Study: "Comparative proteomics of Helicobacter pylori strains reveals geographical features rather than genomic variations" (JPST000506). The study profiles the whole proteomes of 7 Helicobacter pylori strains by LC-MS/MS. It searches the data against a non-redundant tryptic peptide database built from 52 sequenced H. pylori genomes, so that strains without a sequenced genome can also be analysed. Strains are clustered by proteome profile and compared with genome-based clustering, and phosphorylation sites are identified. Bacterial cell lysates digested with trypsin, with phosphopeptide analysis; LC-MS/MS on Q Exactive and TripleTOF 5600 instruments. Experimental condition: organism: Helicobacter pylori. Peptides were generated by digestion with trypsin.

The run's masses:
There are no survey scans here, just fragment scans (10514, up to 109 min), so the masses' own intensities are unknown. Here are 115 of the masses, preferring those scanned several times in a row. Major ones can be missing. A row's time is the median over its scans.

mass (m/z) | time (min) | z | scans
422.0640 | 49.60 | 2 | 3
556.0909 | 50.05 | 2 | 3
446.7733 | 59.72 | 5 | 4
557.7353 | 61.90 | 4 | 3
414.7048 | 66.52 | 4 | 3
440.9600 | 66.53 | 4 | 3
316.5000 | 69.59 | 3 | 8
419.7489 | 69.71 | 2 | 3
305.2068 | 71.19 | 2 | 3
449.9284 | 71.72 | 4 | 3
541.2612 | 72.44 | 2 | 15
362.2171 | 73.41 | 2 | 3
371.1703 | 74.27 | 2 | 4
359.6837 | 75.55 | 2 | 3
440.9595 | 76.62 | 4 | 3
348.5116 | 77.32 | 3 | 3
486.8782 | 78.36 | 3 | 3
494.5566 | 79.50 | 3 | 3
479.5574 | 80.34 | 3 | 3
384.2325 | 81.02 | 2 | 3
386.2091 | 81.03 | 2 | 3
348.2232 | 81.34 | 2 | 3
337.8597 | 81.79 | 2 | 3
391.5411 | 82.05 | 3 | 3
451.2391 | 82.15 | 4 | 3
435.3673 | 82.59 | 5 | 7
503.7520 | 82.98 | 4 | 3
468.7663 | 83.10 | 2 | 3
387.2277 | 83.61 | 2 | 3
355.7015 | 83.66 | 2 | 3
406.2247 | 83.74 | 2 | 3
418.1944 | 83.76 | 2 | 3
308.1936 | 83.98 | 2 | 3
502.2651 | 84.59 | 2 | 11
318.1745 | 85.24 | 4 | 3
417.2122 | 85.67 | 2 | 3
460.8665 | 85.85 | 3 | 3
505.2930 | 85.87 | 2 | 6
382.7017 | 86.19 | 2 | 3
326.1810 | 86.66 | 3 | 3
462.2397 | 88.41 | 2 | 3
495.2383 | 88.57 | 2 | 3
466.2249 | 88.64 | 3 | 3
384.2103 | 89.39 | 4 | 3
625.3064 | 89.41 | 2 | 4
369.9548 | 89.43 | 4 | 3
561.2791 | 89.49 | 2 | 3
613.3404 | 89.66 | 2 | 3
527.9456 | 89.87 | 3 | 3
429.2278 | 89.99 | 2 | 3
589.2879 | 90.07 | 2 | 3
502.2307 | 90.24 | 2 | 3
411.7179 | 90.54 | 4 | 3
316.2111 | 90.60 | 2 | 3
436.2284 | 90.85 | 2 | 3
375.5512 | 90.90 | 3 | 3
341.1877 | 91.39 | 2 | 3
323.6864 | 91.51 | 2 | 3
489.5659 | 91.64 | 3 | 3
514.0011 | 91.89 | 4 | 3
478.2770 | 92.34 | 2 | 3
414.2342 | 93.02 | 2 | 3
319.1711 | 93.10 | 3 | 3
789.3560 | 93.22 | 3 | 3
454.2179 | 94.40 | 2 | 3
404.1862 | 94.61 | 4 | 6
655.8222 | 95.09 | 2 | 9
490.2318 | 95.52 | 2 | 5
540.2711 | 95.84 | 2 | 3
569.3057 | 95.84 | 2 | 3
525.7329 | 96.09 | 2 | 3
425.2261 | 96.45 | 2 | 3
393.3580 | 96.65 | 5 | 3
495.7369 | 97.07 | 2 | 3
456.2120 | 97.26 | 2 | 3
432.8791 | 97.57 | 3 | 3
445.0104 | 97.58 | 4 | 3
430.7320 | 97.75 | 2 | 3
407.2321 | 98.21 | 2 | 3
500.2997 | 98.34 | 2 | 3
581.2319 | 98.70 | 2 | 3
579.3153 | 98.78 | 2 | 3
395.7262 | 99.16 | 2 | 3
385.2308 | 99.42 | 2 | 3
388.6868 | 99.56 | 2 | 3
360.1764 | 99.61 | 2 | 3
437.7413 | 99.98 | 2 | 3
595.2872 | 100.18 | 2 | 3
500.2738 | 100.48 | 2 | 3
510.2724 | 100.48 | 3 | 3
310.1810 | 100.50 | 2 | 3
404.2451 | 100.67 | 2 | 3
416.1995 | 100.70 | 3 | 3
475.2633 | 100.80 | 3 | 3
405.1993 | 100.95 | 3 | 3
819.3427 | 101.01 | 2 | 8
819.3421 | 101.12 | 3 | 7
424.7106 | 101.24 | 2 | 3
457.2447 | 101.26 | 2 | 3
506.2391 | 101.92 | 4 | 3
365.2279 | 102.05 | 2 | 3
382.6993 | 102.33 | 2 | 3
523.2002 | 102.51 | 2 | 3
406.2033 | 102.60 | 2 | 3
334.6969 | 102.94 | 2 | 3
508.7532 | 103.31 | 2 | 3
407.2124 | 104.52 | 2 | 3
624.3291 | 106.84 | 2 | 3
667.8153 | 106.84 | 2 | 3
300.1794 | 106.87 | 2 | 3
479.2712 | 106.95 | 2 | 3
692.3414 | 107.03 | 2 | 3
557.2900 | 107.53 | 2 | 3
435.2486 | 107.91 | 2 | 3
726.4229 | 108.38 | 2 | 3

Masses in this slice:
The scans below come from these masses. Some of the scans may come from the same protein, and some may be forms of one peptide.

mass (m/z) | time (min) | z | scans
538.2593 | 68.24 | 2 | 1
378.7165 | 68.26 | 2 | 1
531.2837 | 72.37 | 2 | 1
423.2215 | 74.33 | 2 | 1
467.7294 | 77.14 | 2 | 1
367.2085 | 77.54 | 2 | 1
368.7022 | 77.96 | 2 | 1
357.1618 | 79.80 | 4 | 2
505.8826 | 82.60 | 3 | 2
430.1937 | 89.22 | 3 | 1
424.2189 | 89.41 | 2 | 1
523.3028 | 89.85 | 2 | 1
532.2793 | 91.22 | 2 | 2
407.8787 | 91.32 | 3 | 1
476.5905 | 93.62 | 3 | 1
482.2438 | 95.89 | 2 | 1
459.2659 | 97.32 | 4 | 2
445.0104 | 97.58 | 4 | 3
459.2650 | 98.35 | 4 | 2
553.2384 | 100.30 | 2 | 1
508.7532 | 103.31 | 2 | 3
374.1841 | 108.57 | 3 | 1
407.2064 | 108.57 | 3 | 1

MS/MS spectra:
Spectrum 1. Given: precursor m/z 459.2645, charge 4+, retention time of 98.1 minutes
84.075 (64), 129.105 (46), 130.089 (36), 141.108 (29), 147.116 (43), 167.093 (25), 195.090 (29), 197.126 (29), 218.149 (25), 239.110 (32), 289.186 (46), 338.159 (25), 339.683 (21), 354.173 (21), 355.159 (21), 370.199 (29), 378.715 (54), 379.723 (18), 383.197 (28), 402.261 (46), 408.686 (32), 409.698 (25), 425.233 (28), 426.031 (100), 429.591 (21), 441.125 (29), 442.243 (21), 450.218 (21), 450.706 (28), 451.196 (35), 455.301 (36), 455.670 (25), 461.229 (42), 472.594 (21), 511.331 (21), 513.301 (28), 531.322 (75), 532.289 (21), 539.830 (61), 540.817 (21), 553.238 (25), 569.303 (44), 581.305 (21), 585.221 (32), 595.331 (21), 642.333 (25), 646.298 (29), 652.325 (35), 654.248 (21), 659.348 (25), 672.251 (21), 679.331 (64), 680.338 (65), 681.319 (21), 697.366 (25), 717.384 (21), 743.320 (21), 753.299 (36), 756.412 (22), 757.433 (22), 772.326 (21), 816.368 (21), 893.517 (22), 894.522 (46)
Labelled peaks:
ion	m/z
y1	147.116
y2	218.149
y3	289.186
y4	402.261
y5	531.322
y6	659.348
y7	756.412
y7²⁺	378.715
y12³⁺	442.243
b9²⁺	539.830
y1-H2O	129.105
y1-NH3	130.089
y5-H2O	513.301
y6-NH3	642.333
y7-NH3²⁺	370.199
int(PQE)	355.159
Leading candidate: [Carbamidomethyl]-KPVKPVKEDPQELAAK
Match probability: 40%
Not ruled out: KPVKPVK[Carbamidomethyl]EDPQELAAK [5%]; KPVK[Carbamidomethyl]PVKEDPQELAAK [5%]; something else [50%]
Protein: Peptidase S41 (B0X56_03870, A0ABD6QXG8), if the peptide is right

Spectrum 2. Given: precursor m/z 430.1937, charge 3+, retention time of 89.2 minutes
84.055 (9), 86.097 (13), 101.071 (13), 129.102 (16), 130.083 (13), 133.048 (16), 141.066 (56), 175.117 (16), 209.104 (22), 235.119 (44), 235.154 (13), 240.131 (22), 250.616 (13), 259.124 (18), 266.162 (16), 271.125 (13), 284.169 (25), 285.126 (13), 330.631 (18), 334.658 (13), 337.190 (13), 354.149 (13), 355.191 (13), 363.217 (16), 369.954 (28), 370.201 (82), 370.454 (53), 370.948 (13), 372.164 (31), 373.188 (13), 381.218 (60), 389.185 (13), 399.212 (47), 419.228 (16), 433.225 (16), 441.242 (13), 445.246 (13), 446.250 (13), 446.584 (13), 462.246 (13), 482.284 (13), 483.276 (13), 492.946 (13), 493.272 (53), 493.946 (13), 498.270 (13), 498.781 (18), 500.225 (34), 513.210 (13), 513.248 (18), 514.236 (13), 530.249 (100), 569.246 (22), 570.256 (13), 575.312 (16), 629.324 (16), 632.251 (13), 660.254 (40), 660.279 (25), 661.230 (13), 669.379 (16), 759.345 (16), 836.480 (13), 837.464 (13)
Labelled peaks:
ion	m/z
y1	175.117
y3	399.212
y4	530.249
y5	629.324
b2	209.104
b3	372.164
b4	500.225
b4²⁺	250.616
b5	660.254
b5²⁺	330.631
y4-NH3	513.210
b3-H2O	354.149
a5	632.251
immonium Q	101.071
Leading candidate: HAYQC[Carbamidomethyl]VMSHR
Match probability: 99%
Protein: Enolase (eno, P48285)

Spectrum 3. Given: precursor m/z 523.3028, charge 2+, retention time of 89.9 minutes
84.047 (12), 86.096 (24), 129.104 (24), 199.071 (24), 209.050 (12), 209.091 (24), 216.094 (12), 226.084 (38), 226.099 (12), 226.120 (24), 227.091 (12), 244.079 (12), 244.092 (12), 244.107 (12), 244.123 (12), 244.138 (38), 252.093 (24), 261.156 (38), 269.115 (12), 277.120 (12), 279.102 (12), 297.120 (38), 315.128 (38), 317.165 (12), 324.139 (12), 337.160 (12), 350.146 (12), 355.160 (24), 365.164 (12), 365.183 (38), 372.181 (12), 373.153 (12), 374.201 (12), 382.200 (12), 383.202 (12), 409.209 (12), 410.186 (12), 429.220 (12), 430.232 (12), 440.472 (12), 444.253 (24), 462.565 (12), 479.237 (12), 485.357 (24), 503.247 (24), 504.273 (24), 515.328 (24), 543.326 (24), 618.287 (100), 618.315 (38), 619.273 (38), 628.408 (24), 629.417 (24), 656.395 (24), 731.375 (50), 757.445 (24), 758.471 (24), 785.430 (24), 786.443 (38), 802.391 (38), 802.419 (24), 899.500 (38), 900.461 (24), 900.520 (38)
Labelled peaks:
ion	m/z
y2	261.156
b4	444.253
b5	543.326
b6	656.395
b7	785.430
b8	899.500
y1-H2O	129.104
y2-NH3	244.123
y3-H2O	372.181
a5	515.328
a6	628.408
a7	757.445
immonium L/I	86.096
Leading candidate: RVSTVLENK
Match probability: 85%
Not ruled out: something else [15%]

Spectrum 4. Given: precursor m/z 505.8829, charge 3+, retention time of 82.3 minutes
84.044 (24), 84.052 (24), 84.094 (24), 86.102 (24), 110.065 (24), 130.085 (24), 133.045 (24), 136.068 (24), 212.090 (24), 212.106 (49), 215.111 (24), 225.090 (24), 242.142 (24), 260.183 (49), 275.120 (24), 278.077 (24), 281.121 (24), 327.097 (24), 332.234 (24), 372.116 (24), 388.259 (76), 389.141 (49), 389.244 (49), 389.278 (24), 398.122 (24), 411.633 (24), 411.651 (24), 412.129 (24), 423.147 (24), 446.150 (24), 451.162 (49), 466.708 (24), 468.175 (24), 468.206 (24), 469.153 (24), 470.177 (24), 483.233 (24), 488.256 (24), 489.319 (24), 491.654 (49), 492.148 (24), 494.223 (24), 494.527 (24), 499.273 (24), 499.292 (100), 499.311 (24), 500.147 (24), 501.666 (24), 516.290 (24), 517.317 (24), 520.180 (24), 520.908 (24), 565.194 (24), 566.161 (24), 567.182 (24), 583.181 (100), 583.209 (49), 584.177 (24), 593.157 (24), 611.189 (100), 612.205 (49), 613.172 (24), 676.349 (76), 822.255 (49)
Labelled peaks:
ion	m/z
y4	388.259
y6	676.349
b4	469.153
y1-NH3	130.085
y5-NH3	499.292
b4-H2O	451.162
b5-H2O	611.189
b7-H2O	822.255
b7-H2O²⁺	411.651
b7-NH3²⁺	412.129
b8-H2O²⁺	491.654
b8-NH3²⁺	492.148
immonium E-H2O	84.044
immonium C(cam)	133.045
Leading candidate: ESDHC[Carbamidomethyl]PNC[Carbamidomethyl]QGALK
Match probability: 90%
Protein: a variant or close relative of Proline--tRNA ligase (proS, P56124)

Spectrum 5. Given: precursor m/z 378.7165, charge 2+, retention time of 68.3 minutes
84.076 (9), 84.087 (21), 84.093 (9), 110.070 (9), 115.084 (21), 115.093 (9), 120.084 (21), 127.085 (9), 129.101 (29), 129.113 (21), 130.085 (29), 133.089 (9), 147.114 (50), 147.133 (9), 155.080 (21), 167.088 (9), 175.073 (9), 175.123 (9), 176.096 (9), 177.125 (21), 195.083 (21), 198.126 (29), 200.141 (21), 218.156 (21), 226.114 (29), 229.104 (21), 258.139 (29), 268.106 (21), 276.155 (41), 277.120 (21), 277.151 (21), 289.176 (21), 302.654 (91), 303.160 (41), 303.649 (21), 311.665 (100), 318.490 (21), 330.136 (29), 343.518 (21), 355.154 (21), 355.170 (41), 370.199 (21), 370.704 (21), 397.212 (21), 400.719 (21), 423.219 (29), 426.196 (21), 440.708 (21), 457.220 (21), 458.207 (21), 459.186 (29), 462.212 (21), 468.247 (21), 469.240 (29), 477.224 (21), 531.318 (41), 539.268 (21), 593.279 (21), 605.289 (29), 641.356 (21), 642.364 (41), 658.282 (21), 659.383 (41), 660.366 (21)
Labelled peaks:
ion	m/z
y1	147.114
y2	218.156
y3	289.176
y5	531.318
y6	659.383
b2	226.114
b3	355.154
b4	468.247
b5	539.268
y1-H2O	129.101
y1-NH3	130.085
y2-H2O	200.141
y6-H2O	641.356
y6-NH3	642.364
b6-NH3	593.279
a2	198.126
parent-NH3²⁺	370.199
Leading candidate: PQELAAK
Match probability: 99%
Protein: Peptidase S41 (B0X56_03870, A0ABD6QXG8)

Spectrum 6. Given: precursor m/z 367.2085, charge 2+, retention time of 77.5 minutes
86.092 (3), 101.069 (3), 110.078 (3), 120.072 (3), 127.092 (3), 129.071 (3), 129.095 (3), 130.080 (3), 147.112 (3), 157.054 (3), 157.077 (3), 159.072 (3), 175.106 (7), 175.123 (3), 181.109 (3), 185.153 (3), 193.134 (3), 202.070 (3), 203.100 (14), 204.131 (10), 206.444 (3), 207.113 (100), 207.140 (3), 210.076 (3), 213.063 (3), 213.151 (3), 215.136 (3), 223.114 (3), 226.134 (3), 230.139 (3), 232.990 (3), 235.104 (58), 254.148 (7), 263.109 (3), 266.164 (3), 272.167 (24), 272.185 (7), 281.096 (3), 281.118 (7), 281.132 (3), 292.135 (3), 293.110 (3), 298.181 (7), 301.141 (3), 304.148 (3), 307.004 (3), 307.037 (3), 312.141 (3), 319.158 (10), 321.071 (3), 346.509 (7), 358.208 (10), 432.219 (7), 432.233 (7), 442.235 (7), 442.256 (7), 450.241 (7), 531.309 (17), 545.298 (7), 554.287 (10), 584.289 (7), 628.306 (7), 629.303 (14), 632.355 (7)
Labelled peaks:
ion	m/z
y1	147.112
y2	204.131
y3	319.158
y5	531.309
y5²⁺	266.164
y6	632.355
b2	203.100
y3-H2O	301.141
a2	175.106
Leading candidate: TTIVDGK
Match probability: 99%
Protein: Chaperonin GroEL (groEL, P42383)

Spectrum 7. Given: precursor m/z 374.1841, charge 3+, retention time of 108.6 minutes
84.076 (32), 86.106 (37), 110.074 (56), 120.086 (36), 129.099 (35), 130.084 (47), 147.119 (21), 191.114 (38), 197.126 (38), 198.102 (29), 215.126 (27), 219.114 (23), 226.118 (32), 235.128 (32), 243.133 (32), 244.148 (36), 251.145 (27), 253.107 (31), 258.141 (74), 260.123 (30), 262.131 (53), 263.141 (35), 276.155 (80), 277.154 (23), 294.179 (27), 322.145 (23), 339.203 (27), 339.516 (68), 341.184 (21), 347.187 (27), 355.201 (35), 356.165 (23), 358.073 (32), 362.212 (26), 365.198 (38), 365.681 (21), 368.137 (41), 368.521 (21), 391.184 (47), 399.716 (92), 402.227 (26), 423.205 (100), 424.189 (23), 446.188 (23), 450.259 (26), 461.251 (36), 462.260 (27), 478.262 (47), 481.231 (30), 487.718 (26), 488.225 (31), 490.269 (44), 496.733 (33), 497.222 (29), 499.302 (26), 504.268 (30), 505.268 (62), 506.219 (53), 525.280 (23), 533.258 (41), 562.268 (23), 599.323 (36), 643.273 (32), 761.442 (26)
Labelled peaks:
ion	m/z
y2	276.155
y3	391.184
y4	506.219
y5	643.273
y5²⁺	322.145
b2	251.145
b3	365.198
b4	478.262
b6²⁺	365.681
b7²⁺	423.205
b8²⁺	487.718
y1-NH3	130.084
y2-H2O	258.141
b3-H2O	347.187
b4-NH3	461.251
parent-NH3³⁺	368.521
immonium H	110.074
y2 13C	277.154
b8²⁺ 13C	488.225
Leading candidate: HLNLHDDEK
Match probability: 99%
Protein: Chaperonin GroEL (groEL, P42383)

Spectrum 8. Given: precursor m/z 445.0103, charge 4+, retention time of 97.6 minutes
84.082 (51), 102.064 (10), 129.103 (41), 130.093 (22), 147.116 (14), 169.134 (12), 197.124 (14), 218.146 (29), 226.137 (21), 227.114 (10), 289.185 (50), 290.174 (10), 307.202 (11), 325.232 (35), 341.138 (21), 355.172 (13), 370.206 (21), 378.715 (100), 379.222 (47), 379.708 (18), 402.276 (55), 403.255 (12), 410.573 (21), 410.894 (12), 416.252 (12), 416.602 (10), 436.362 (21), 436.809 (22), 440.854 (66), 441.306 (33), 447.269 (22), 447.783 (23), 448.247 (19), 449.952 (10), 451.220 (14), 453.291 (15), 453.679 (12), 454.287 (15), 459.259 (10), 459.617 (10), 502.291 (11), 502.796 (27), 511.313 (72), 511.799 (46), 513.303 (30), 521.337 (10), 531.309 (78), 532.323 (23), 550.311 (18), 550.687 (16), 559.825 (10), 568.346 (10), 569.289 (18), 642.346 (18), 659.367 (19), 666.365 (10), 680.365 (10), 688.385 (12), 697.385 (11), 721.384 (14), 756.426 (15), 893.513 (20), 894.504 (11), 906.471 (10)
Labelled peaks:
ion	m/z
y1	147.116
y2	218.146
y3	289.185
y4	402.276
y5	531.309
y6	659.367
y7	756.426
y7²⁺	378.715
y15³⁺	550.311
b3	325.232
b9²⁺	511.313
b10²⁺	559.825
b11³⁺	416.252
b12²⁺	688.385
b12³⁺	459.259
y1-H2O	129.103
y5-H2O	513.303
y6-NH3	642.346
y7-NH3²⁺	370.206
b3-H2O	307.202
b9-H2O²⁺	502.291
b9-NH3²⁺	502.796
int(PVKED)	569.289
immonium K-NH3	84.082
y7²⁺ 13C	379.222
Leading candidate: KPVKPVKEDPQELAAK
Match probability: 99%
Protein: Peptidase S41 (B0X56_03870, A0ABD6QXG8)

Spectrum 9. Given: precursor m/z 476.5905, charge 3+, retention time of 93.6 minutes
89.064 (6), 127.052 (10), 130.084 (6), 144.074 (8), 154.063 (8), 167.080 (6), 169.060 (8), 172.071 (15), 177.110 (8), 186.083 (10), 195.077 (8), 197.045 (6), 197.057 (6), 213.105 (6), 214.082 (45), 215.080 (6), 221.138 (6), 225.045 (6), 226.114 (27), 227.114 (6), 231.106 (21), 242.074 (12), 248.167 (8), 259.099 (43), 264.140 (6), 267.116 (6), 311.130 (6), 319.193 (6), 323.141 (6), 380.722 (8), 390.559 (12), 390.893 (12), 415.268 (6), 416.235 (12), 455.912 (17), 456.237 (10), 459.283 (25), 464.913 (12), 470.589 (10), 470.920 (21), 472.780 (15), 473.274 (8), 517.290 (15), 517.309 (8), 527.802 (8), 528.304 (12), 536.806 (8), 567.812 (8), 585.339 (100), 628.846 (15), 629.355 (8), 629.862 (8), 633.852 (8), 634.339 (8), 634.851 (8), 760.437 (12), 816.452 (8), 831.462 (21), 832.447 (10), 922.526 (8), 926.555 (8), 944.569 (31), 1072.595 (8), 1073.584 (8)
Labelled peaks:
ion	m/z
y2	248.167
y3	319.193
y5	517.290
y7	760.437
y7²⁺	380.722
y8	831.462
y8²⁺	416.235
y9	944.569
y9²⁺	472.780
y10	1072.595
y10²⁺	536.806
y11²⁺	585.339
y11³⁺	390.559
y12²⁺	628.846
b1	172.071
b2	259.099
b8²⁺	456.237
y1-NH3	130.084
y9-H2O	926.555
y10-H2O²⁺	527.802
y10-NH3²⁺	528.304
b2-NH3	242.074
a1	144.074
a2	231.106
parent-H2O³⁺	470.589
parent-NH3³⁺	470.920
int(PQ)	226.114
int(PQ) 13C	227.114
y11³⁺ 13C	390.893
y9²⁺ 13C	473.274
y12²⁺ 13C	629.355
y12²⁺ 13C2	629.862
y10 13C	1073.584
Leading candidate: [Carbamidomethyl]-NSPQLASRPTATK
Match probability: 85%
Not ruled out: something else [15%]
Protein: Adhesin (alpB, A0PAR1)

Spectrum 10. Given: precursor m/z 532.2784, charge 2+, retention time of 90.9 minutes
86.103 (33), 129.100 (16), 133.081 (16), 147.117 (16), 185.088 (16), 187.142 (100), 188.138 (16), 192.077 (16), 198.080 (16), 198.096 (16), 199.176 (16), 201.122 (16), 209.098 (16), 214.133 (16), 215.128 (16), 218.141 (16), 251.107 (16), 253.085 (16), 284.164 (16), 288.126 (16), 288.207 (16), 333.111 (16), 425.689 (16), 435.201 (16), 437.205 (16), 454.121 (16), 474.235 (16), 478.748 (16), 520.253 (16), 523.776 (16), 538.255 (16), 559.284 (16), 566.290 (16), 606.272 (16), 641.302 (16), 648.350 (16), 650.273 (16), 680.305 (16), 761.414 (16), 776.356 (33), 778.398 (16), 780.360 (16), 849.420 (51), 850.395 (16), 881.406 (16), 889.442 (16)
Labelled peaks:
ion	m/z
y1	147.117
y2	284.164
y5	641.302
y6	778.398
y7	849.420
b5	538.255
b7	780.360
y1-H2O	129.100
b5-H2O	520.253
a2	187.142
parent-NH3²⁺	523.776
int(IAHD)	437.205
Leading candidate: TIAHDIEHK
Match probability: 99%
Protein: Small ribosomal subunit protein uS5 (rpsE, P66572)

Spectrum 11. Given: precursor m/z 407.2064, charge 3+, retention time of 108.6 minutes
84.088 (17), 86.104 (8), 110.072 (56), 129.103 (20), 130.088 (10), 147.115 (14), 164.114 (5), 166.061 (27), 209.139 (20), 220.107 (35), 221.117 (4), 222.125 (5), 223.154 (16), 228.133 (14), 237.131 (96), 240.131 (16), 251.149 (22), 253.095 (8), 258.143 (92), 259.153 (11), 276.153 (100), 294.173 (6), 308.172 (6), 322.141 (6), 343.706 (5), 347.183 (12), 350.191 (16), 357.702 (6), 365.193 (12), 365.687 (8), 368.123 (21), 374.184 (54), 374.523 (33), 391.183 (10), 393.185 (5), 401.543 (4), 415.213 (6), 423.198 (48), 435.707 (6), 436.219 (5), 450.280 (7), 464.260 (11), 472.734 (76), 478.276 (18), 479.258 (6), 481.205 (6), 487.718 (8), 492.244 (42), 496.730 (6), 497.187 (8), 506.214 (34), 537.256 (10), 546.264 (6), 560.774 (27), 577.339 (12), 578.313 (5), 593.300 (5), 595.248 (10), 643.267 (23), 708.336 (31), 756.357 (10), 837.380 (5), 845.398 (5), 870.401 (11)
Relative to scan 7, the neutral mass is about 99.07 Da heavier. Recurring here: that scan's y2, y3, y4, y5 and y5²⁺. Moved by the same mass, divided by the ion's charge: scan 7's b3 to 464.260 (b4 here), b4 to 577.339 (b5 here), b6²⁺ to 415.213 (b7²⁺ here), b7²⁺ to 472.734 (b8²⁺ here), b8²⁺ to 537.256 (b9²⁺ here).
Labelled peaks:
ion	m/z
y1	147.115
y2	276.153
y3	391.183
y4	506.214
y5	643.267
y5²⁺	322.141
y6	756.357
y7	870.401
y7²⁺	435.707
y8²⁺	492.244
y9²⁺	560.774
y9³⁺	374.184
b2	237.131
b4	464.260
b5	577.339
b6²⁺	357.702
b7²⁺	415.213
b8²⁺	472.734
b9²⁺	537.256
y1-H2O	129.103
y1-NH3	130.088
y2-H2O	258.143
a2	209.139
parent-NH3³⁺	401.543
int(HL-CO)	223.154
int(LN)	228.133
int(HL)	251.149
int(HD)	253.095
int(HLN)	365.193
int(HDD)	368.123
int(HLNL)	478.276
int(LHDD)	481.205
immonium H	110.072
y9³⁺ 13C	374.523
Leading candidate: VHLNLHDDEK
Match probability: 99%
Protein: Chaperonin GroEL (groEL, P42383)

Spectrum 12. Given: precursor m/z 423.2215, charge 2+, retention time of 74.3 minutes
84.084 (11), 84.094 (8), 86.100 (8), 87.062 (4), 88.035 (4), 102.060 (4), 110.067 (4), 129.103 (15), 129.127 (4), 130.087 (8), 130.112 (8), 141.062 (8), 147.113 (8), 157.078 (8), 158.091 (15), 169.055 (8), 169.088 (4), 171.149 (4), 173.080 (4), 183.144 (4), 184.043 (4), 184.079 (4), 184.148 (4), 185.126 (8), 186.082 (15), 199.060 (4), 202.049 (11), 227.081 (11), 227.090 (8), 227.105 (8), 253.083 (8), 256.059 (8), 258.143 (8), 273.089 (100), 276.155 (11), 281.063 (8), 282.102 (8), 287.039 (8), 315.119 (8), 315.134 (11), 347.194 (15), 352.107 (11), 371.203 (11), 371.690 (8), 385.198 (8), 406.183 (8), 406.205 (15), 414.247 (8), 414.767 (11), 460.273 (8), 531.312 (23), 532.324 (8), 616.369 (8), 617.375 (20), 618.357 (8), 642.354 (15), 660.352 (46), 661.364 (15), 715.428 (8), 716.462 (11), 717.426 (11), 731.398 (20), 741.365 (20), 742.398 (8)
Labelled peaks:
ion	m/z
y1	147.113
y2	276.155
y3	347.194
y4	460.273
y5	531.312
y6	660.352
y7	731.398
b2	186.082
b3	315.134
y1-H2O	129.103
y1-NH3	130.087
y2-H2O	258.143
y6-H2O	642.354
b2-NH3	169.055
a2	158.091
y5 13C	532.324
y6 13C	661.364
Leading candidate: NAEAIAEK
Match probability: 99%
Protein: Flavodoxin (fldA, Q9ZK53)

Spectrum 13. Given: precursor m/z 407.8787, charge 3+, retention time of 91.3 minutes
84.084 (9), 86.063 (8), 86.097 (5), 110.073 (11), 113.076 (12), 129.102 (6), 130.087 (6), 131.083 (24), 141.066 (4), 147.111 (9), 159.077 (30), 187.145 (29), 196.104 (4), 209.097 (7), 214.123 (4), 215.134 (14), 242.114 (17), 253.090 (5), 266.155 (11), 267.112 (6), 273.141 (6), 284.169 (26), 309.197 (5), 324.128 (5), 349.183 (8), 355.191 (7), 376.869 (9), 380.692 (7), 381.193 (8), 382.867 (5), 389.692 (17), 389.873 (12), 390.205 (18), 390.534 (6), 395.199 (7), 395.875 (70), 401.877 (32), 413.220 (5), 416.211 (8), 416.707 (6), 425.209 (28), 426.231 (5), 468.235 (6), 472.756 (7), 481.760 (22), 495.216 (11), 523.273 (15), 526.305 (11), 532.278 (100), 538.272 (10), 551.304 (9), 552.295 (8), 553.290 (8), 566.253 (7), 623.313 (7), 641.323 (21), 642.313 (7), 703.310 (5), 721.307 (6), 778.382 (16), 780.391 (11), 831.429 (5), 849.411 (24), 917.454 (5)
Compared with scan 10, the neutral mass is about 158.07 Da heavier. The peaks in common include that scan's y2, y6 and y7.
Labelled peaks:
ion	m/z
y1	147.111
y2	284.169
y3	413.220
y4	526.305
y5	641.323
y6	778.382
y6²⁺	389.692
y7	849.411
y7²⁺	425.209
y8²⁺	481.760
y9²⁺	532.278
b2	159.077
b10²⁺	538.272
y1-H2O	129.102
y1-NH3	130.087
y2-H2O	266.155
y3-H2O	395.199
y5-H2O	623.313
y6-H2O²⁺	380.692
y6-NH3²⁺	381.193
y7-H2O	831.429
y7-H2O²⁺	416.211
y7-NH3²⁺	416.707
y8-H2O²⁺	472.756
y9-H2O²⁺	523.273
b2-H2O	141.066
b3-H2O	242.114
b4-H2O	355.191
b5-H2O	426.231
a2	131.083
parent-H2O³⁺	401.877
int(TI-CO)	187.145
int(TI)	215.134
int(HD)	253.090
int(EH)	267.112
int(AHD)	324.128
int(HDIE)	495.216
immonium L/I	86.097
immonium H	110.073
Leading candidate: GTTIAHDIEHK
Match probability: 99%
Protein: Small ribosomal subunit protein uS5 (rpsE, P66572)

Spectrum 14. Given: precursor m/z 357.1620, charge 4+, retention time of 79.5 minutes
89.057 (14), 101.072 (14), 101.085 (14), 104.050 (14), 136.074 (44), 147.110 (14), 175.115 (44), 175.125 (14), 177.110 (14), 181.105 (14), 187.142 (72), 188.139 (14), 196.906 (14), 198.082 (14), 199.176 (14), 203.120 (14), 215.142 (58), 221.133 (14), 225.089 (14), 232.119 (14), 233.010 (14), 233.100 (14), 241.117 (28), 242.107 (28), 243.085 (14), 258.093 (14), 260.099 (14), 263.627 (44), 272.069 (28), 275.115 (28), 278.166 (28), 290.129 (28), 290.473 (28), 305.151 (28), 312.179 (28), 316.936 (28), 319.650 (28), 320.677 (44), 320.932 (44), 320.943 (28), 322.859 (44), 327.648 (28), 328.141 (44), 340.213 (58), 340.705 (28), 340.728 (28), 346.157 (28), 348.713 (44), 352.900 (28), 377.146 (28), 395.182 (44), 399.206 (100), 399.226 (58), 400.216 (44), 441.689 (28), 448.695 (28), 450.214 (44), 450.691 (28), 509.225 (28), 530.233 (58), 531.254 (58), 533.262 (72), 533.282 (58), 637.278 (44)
Against scan 2, this peptide measures about 137.06 Da heavier. Shared peaks include that scan's y1 and y3. Moved by the same mass: that scan's b2 to 346.157 (b3 here), b3 to 509.225 (b4 here), b4 to 637.278 (b5 here).
Labelled peaks:
ion	m/z
y1	175.115
y2	312.179
y3	399.206
y4	530.233
y6²⁺	395.182
b2	275.115
b3	346.157
b4	509.225
b5	637.278
b7²⁺	448.695
y7-H2O²⁺	450.214
y7-NH3²⁺	450.691
b3-H2O	328.141
parent-NH3⁴⁺	352.900
immonium Q	101.072
immonium M	104.050
immonium Y	136.074
y3 13C	400.216
Leading candidate: HHAYQC[Carbamidomethyl]VMSHR
Match probability: 99%
Protein: Enolase (eno, P48285)

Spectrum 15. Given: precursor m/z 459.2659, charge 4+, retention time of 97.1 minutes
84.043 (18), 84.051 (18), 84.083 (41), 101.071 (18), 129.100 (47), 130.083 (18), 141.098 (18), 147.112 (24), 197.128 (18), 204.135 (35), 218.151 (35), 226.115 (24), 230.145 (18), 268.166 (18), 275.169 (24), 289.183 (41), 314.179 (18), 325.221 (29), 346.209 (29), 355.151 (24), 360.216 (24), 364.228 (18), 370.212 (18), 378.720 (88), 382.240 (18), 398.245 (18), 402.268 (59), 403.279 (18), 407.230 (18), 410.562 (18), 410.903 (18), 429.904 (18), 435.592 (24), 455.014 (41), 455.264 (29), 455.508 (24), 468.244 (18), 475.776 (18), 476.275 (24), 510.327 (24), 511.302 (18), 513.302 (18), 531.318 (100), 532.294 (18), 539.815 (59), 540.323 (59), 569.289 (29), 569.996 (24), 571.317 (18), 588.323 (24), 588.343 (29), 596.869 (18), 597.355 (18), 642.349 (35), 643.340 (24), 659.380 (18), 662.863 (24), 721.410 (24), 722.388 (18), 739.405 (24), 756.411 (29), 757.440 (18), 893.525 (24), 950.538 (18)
Compared with scan 8, the neutral mass is about 57.02 Da heavier. The peaks in common include that scan's y1, y2, y3, y4, y5, y6, y7 and y7²⁺. Shifted by that mass, divided by the ion's charge: that scan's b9²⁺ to 539.815, b10²⁺ to 588.343.
Labelled peaks:
ion	m/z
y1	147.112
y2	218.151
y3	289.183
y4	402.268
y5	531.318
y6	659.380
y7	756.411
y7²⁺	378.720
y12²⁺	662.863
b3	382.240
b4	510.327
b9²⁺	539.815
b9³⁺	360.216
b10²⁺	588.343
y1-H2O	129.100
y1-NH3	130.083
y5-H2O	513.302
y6-NH3	642.349
y7-NH3	739.405
y7-NH3²⁺	370.212
b3-H2O	364.228
parent-NH3⁴⁺	455.014
int(PV)	197.128
int(PQ)	226.115
int(PVK)	325.221
int(PQEL)	468.244
int(PVKED)	569.289
immonium E-H2O	84.043
immonium K-NH3	84.083
immonium Q	101.071
parent-NH3⁴⁺ 13C	455.264
parent-NH3⁴⁺ 13C2	455.508
b9²⁺ 13C	540.323
Leading candidate: [Carbamidomethyl]-KPVKPVKEDPQELAAK
Match probability: 60%
Not ruled out: KPVK[Carbamidomethyl]PVKEDPQELAAK [5%]; something else [35%]
Protein: Peptidase S41 (B0X56_03870, A0ABD6QXG8), if the peptide is right

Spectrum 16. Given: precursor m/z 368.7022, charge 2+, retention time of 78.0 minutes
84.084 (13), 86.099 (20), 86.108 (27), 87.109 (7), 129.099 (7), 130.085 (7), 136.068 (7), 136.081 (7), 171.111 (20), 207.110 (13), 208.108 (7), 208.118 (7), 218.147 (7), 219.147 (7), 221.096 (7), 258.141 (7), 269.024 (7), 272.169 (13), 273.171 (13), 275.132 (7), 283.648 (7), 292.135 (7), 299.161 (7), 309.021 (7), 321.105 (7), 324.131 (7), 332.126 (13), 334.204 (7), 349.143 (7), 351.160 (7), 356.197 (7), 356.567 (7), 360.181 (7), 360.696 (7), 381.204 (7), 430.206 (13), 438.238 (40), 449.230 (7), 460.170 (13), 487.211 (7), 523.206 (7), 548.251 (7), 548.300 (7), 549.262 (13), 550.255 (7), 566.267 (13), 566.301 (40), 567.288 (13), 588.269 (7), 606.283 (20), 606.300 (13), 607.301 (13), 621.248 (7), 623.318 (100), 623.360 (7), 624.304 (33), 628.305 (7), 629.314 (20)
Labelled peaks:
ion	m/z
y2	218.147
y3	381.204
y4	438.238
y5	566.301
y5²⁺	283.648
y6	623.318
b2	171.111
b3	299.161
b4	356.197
y1-H2O	129.099
y1-NH3	130.085
y5-NH3	549.262
y5-NH3²⁺	275.132
y6-NH3	606.283
parent-NH3²⁺	360.181
int(QGY)	349.143
immonium L/I	86.099
Leading candidate: LGQGYAK
Match probability: 98%
Protein: Proline--tRNA ligase (proS, P56124)

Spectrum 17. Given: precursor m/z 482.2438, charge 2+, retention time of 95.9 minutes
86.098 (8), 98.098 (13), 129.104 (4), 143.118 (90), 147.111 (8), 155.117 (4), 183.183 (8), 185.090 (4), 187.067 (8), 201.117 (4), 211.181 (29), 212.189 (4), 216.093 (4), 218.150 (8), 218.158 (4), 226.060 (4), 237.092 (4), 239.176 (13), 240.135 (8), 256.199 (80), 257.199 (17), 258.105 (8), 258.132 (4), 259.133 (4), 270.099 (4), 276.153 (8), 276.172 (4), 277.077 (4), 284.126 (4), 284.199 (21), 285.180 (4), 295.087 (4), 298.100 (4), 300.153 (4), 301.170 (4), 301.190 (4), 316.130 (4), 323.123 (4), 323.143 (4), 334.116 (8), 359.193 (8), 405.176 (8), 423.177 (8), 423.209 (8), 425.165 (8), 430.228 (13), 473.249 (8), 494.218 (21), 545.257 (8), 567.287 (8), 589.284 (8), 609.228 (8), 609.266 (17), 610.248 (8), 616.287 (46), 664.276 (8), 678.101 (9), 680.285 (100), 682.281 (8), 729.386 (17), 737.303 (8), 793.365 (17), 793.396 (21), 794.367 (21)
Labelled peaks:
ion	m/z
y1	147.111
y2	276.153
y3	423.177
y4	494.218
y5	609.266
y6	680.285
y7	793.365
b2	284.199
y1-H2O	129.104
y2-H2O	258.132
y2-NH3	259.133
y3-CH4SO	359.193
y3-H2O	405.176
y4-CH4SO	430.228
y5-CH4SO	545.257
y6-CH4SO	616.287
a1	143.118
a2	256.199
parent-H2O²⁺	473.249
int(AD)	187.067
int(ADA)	258.105
int(M[Oxidation]E)	277.077
int(IAD)	300.153
immonium L/I	86.098
a2 13C	257.199
Leading candidate: [Carbamidomethyl]-LIADAM[Oxidation]EK
Match probability: 80%
Not ruled out: something else [20%]
Protein: Chaperonin GroEL (groEL, P42383), if the peptide is right

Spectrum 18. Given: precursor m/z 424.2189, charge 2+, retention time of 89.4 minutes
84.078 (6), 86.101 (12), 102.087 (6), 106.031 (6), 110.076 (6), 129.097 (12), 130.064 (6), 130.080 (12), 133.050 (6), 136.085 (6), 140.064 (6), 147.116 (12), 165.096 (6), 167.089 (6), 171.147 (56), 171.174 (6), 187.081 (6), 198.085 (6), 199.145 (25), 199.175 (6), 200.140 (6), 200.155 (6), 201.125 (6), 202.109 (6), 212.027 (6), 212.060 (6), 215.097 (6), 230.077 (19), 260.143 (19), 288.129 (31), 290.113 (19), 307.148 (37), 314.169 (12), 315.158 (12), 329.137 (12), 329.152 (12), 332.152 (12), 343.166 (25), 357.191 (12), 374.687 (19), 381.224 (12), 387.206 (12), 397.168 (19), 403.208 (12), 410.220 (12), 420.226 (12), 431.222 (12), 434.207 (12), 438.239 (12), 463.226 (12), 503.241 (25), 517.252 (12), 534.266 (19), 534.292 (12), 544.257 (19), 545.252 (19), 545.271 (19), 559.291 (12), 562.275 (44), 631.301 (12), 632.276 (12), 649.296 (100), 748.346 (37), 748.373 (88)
Labelled peaks:
ion	m/z
y1	147.116
y2	307.148
y3	420.226
y4	534.266
y5	649.296
y6	748.373
y6²⁺	374.687
b2	199.145
b3	314.169
y2-NH3	290.113
y3-NH3	403.208
y4-NH3	517.252
y5-H2O	631.301
y5-NH3	632.276
a2	171.147
int(DN)	230.077
int(DNI)	343.166
immonium K-NH3	84.078
Leading candidate: VVDNIC[Carbamidomethyl]K
Match probability: 99%
Protein: Restriction endonuclease subunit R (EGM89_07405, A0AB74KNU8)

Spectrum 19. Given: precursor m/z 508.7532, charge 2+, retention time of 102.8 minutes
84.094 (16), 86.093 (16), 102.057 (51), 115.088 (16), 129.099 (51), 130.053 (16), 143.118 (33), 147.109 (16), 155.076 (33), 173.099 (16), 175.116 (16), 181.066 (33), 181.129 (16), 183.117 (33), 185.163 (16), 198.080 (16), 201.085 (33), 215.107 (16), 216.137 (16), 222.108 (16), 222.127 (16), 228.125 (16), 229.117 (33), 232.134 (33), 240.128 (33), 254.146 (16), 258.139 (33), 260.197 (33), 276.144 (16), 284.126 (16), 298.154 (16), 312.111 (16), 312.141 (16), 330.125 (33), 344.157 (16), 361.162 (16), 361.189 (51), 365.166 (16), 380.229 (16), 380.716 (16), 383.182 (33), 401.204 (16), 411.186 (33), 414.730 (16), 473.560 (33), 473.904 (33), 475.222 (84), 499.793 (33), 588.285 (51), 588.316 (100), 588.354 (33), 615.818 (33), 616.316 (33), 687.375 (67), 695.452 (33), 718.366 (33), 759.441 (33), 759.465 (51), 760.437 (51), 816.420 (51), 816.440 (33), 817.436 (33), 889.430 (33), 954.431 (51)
Labelled peaks:
ion	m/z
y1	175.116
y2	232.134
y3	361.189
y4	475.222
y5	588.316
y6	687.375
y7	816.420
b2	201.085
b3	330.125
y2-NH3	215.107
y3-NH3	344.157
y4-H2O²⁺	229.117
b3-H2O	312.111
b4-H2O	411.186
a1	102.057
immonium L/I	86.093
y7 13C	817.436
Leading candidate: EAEVINEGR
Match probability: 99%
Protein: Large ribosomal subunit protein bL21 (rplU, P56046)

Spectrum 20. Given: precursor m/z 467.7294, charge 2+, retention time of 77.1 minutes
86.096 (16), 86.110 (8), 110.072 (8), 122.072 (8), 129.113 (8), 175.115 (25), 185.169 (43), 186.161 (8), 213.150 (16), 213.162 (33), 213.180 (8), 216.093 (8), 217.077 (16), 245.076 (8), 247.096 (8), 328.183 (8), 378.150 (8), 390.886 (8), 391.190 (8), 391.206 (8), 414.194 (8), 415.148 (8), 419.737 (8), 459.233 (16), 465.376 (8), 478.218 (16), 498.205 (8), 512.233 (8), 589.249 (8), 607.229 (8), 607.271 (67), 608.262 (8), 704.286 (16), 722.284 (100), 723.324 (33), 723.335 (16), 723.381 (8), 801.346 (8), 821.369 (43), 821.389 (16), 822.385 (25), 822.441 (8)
Labelled peaks:
ion	m/z
y1	175.115
y3	391.190
y4	478.218
y5	607.271
y6	722.284
y7	821.369
b2	213.162
b3	328.183
y5-H2O	589.249
y6-H2O	704.286
a2	185.169
int(ES)	217.077
int(DE)	245.076
immonium L/I	86.096
immonium R	129.113
y7 13C	822.385
Leading candidate: LVDESTDR
Match probability: 99%
Protein: Nitrogen fixation protein NifU (C2842_01155, A0AAC8MZG5)

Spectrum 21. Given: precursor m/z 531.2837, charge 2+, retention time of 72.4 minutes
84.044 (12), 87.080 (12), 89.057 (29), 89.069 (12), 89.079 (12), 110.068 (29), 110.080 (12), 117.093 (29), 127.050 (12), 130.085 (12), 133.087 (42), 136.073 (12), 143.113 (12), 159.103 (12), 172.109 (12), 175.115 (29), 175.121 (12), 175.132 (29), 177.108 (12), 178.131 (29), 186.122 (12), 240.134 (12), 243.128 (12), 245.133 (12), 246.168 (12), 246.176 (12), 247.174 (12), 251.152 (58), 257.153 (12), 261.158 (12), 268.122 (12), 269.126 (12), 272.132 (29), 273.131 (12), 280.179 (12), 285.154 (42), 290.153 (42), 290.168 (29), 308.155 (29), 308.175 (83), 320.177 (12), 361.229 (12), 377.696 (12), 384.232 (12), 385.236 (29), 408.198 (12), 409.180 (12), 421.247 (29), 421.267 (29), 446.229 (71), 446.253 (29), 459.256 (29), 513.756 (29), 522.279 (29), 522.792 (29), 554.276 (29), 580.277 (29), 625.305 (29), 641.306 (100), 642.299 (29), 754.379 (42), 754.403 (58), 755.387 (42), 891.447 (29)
Labelled peaks:
ion	m/z
y1	175.121
y4	554.276
y5	641.306
y6	754.403
y6²⁺	377.696
y7	891.447
y7²⁺	446.229
b3	308.175
b4	421.247
y2-NH3	272.132
y3-NH3	409.180
y4-NH3²⁺	269.126
b3-H2O	290.168
b7-H2O	755.387
a2	143.113
a3	280.179
parent-H2O²⁺	522.279
immonium Q-NH3	84.044
immonium H	110.068
y2-NH3 13C	273.131
y5 13C	642.299
Leading candidate: GLHLSQHNR
Match probability: 99%
Protein: Restriction endonuclease subunit R (EGM89_07405, A0AB74KNU8)

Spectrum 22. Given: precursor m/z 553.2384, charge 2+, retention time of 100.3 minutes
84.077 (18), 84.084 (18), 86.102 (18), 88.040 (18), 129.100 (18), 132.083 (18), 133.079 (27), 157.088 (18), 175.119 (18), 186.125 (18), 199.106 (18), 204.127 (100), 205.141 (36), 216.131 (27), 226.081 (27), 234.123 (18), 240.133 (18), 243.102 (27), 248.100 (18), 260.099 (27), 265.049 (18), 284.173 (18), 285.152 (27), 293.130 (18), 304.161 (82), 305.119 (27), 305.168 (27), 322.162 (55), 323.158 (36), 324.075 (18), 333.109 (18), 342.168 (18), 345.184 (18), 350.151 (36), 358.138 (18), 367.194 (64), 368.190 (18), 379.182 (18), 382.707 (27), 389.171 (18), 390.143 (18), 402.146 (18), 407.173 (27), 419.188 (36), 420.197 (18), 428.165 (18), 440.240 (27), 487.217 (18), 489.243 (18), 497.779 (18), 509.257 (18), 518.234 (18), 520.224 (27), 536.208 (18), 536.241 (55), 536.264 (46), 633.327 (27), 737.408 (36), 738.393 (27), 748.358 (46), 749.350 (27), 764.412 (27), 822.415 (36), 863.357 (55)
Labelled peaks:
ion	m/z
y1	175.119
y2	304.161
y3	419.188
y4	520.224
y5	633.327
y6	748.358
y7	863.357
b2	243.102
b3	358.138
y3-NH3	402.146
y8-H2O²⁺	487.217
b2-NH3	226.081
immonium D	88.040
y2 13C	305.168
y3 13C	420.197
y6 13C	749.350
Leading candidate: NQDDLTDER
Match probability: 99%
Protein: Flavodoxin (fldA, Q9ZK53)

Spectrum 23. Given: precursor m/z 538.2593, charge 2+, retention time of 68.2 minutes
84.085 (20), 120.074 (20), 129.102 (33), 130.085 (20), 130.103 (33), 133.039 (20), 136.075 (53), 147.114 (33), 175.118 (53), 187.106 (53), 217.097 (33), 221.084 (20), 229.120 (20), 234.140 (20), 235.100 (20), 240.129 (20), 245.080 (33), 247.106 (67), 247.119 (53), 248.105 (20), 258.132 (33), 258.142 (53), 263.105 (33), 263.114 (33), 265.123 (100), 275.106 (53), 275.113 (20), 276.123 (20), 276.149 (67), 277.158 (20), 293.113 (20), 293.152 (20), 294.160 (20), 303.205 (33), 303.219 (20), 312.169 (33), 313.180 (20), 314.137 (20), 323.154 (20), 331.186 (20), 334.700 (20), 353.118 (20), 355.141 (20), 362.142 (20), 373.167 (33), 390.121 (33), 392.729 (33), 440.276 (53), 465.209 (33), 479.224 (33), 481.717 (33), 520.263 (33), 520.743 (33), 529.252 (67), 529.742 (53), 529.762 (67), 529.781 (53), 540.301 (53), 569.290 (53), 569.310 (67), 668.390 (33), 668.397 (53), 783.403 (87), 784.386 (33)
Labelled peaks:
ion	m/z
y1	147.114
y2	303.219
y3	440.276
y4	569.310
y5	668.390
y5²⁺	334.700
y6	783.403
b2	293.113
b7²⁺	465.209
y1-H2O	129.102
y1-NH3	130.085
y4-H2O²⁺	276.149
b2-H2O	275.106
b3-H2O	390.121
a2	265.123
parent-H2O²⁺	529.252
parent-NH3²⁺	529.742
immonium Y	136.075
parent-H2O²⁺ 13C	529.762
Leading candidate: EYDVEHRK
Match probability: 99%
Protein: Transcription termination/antitermination protein NusG (nusG, P55976)

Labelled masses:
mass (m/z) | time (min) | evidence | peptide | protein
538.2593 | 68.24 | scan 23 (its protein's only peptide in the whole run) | EYDVEHRK | nusG (rests on one peptide)
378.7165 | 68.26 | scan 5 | PQELAAK | Peptidase S41 (A0ABD6QXG8)
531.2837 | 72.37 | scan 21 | GLHLSQHNR | Restriction endonuclease subunit R (A0AB74KNU8)
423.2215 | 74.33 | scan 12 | NAEAIAEK | fldA
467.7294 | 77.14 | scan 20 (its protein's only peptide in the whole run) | LVDESTDR | Nitrogen fixation protein NifU (A0AAC8MZG5) (rests on one peptide)
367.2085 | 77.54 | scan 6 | TTIVDGK | groEL
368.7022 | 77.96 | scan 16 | LGQGYAK | proS
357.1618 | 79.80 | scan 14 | HHAYQC[Carbamidomethyl]VMSHR | eno
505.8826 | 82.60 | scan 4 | ESDHC[Carbamidomethyl]PNC[Carbamidomethyl]QGALK | a variant or close relative of proS
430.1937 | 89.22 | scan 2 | HAYQC[Carbamidomethyl]VMSHR | eno
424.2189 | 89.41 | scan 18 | VVDNIC[Carbamidomethyl]K | Restriction endonuclease subunit R (A0AB74KNU8)
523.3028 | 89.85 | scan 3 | RVSTVLENK | -
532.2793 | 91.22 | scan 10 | TIAHDIEHK | rpsE
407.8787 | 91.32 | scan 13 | GTTIAHDIEHK | rpsE
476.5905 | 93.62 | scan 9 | [Carbamidomethyl]-NSPQLASRPTATK | alpB
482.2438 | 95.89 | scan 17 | [Carbamidomethyl]-LIADAM[Oxidation]EK (uncertain) | groEL, if the peptide is right
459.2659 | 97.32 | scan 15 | [Carbamidomethyl]-KPVKPVKEDPQELAAK (uncertain) | Peptidase S41 (A0ABD6QXG8), if the peptide is right
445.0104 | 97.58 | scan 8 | KPVKPVKEDPQELAAK | Peptidase S41 (A0ABD6QXG8)
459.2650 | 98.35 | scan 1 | [Carbamidomethyl]-KPVKPVKEDPQELAAK (only a guess) | Peptidase S41 (A0ABD6QXG8), if the peptide is right
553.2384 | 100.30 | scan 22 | NQDDLTDER | fldA
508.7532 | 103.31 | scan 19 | EAEVINEGR | rplU
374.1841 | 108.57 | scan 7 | HLNLHDDEK | groEL
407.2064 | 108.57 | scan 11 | VHLNLHDDEK | groEL

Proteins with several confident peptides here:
- Scans 2 and 14: 2 peptides of Enolase (eno, P48285). These scans cover residues 357-367 of its 426 residues.
- Scans 4 and 16: 2 peptides of Proline--tRNA ligase (proS, P56124) or of its close relatives.
- Scans 5 and 8: 2 peptides of Peptidase S41 (B0X56_03870, A0ABD6QXG8). These scans cover residues 32-47 of its 459 residues. Scans 1 and 15 may belong here too.
- Scans 6, 7 and 11: 3 peptides of Chaperonin GroEL (groEL, P42383). These scans cover residues 329-335 and 425-434 of its 546 residues. Scan 17 may belong here too.
- Scans 10 and 13: 2 peptides of Small ribosomal subunit protein uS5 (rpsE, P66572). These scans cover residues 76-86 of its 147 residues.
- Scans 12 and 22: 2 peptides of Flavodoxin (fldA, Q9ZK53). These scans cover residues 14-21 and 143-151 of its 164 residues.
- Scans 18 and 21: 2 peptides of Restriction endonuclease subunit R (EGM89_07405, A0AB74KNU8). These scans cover residues 35-43 and 88-94 of its 423 residues.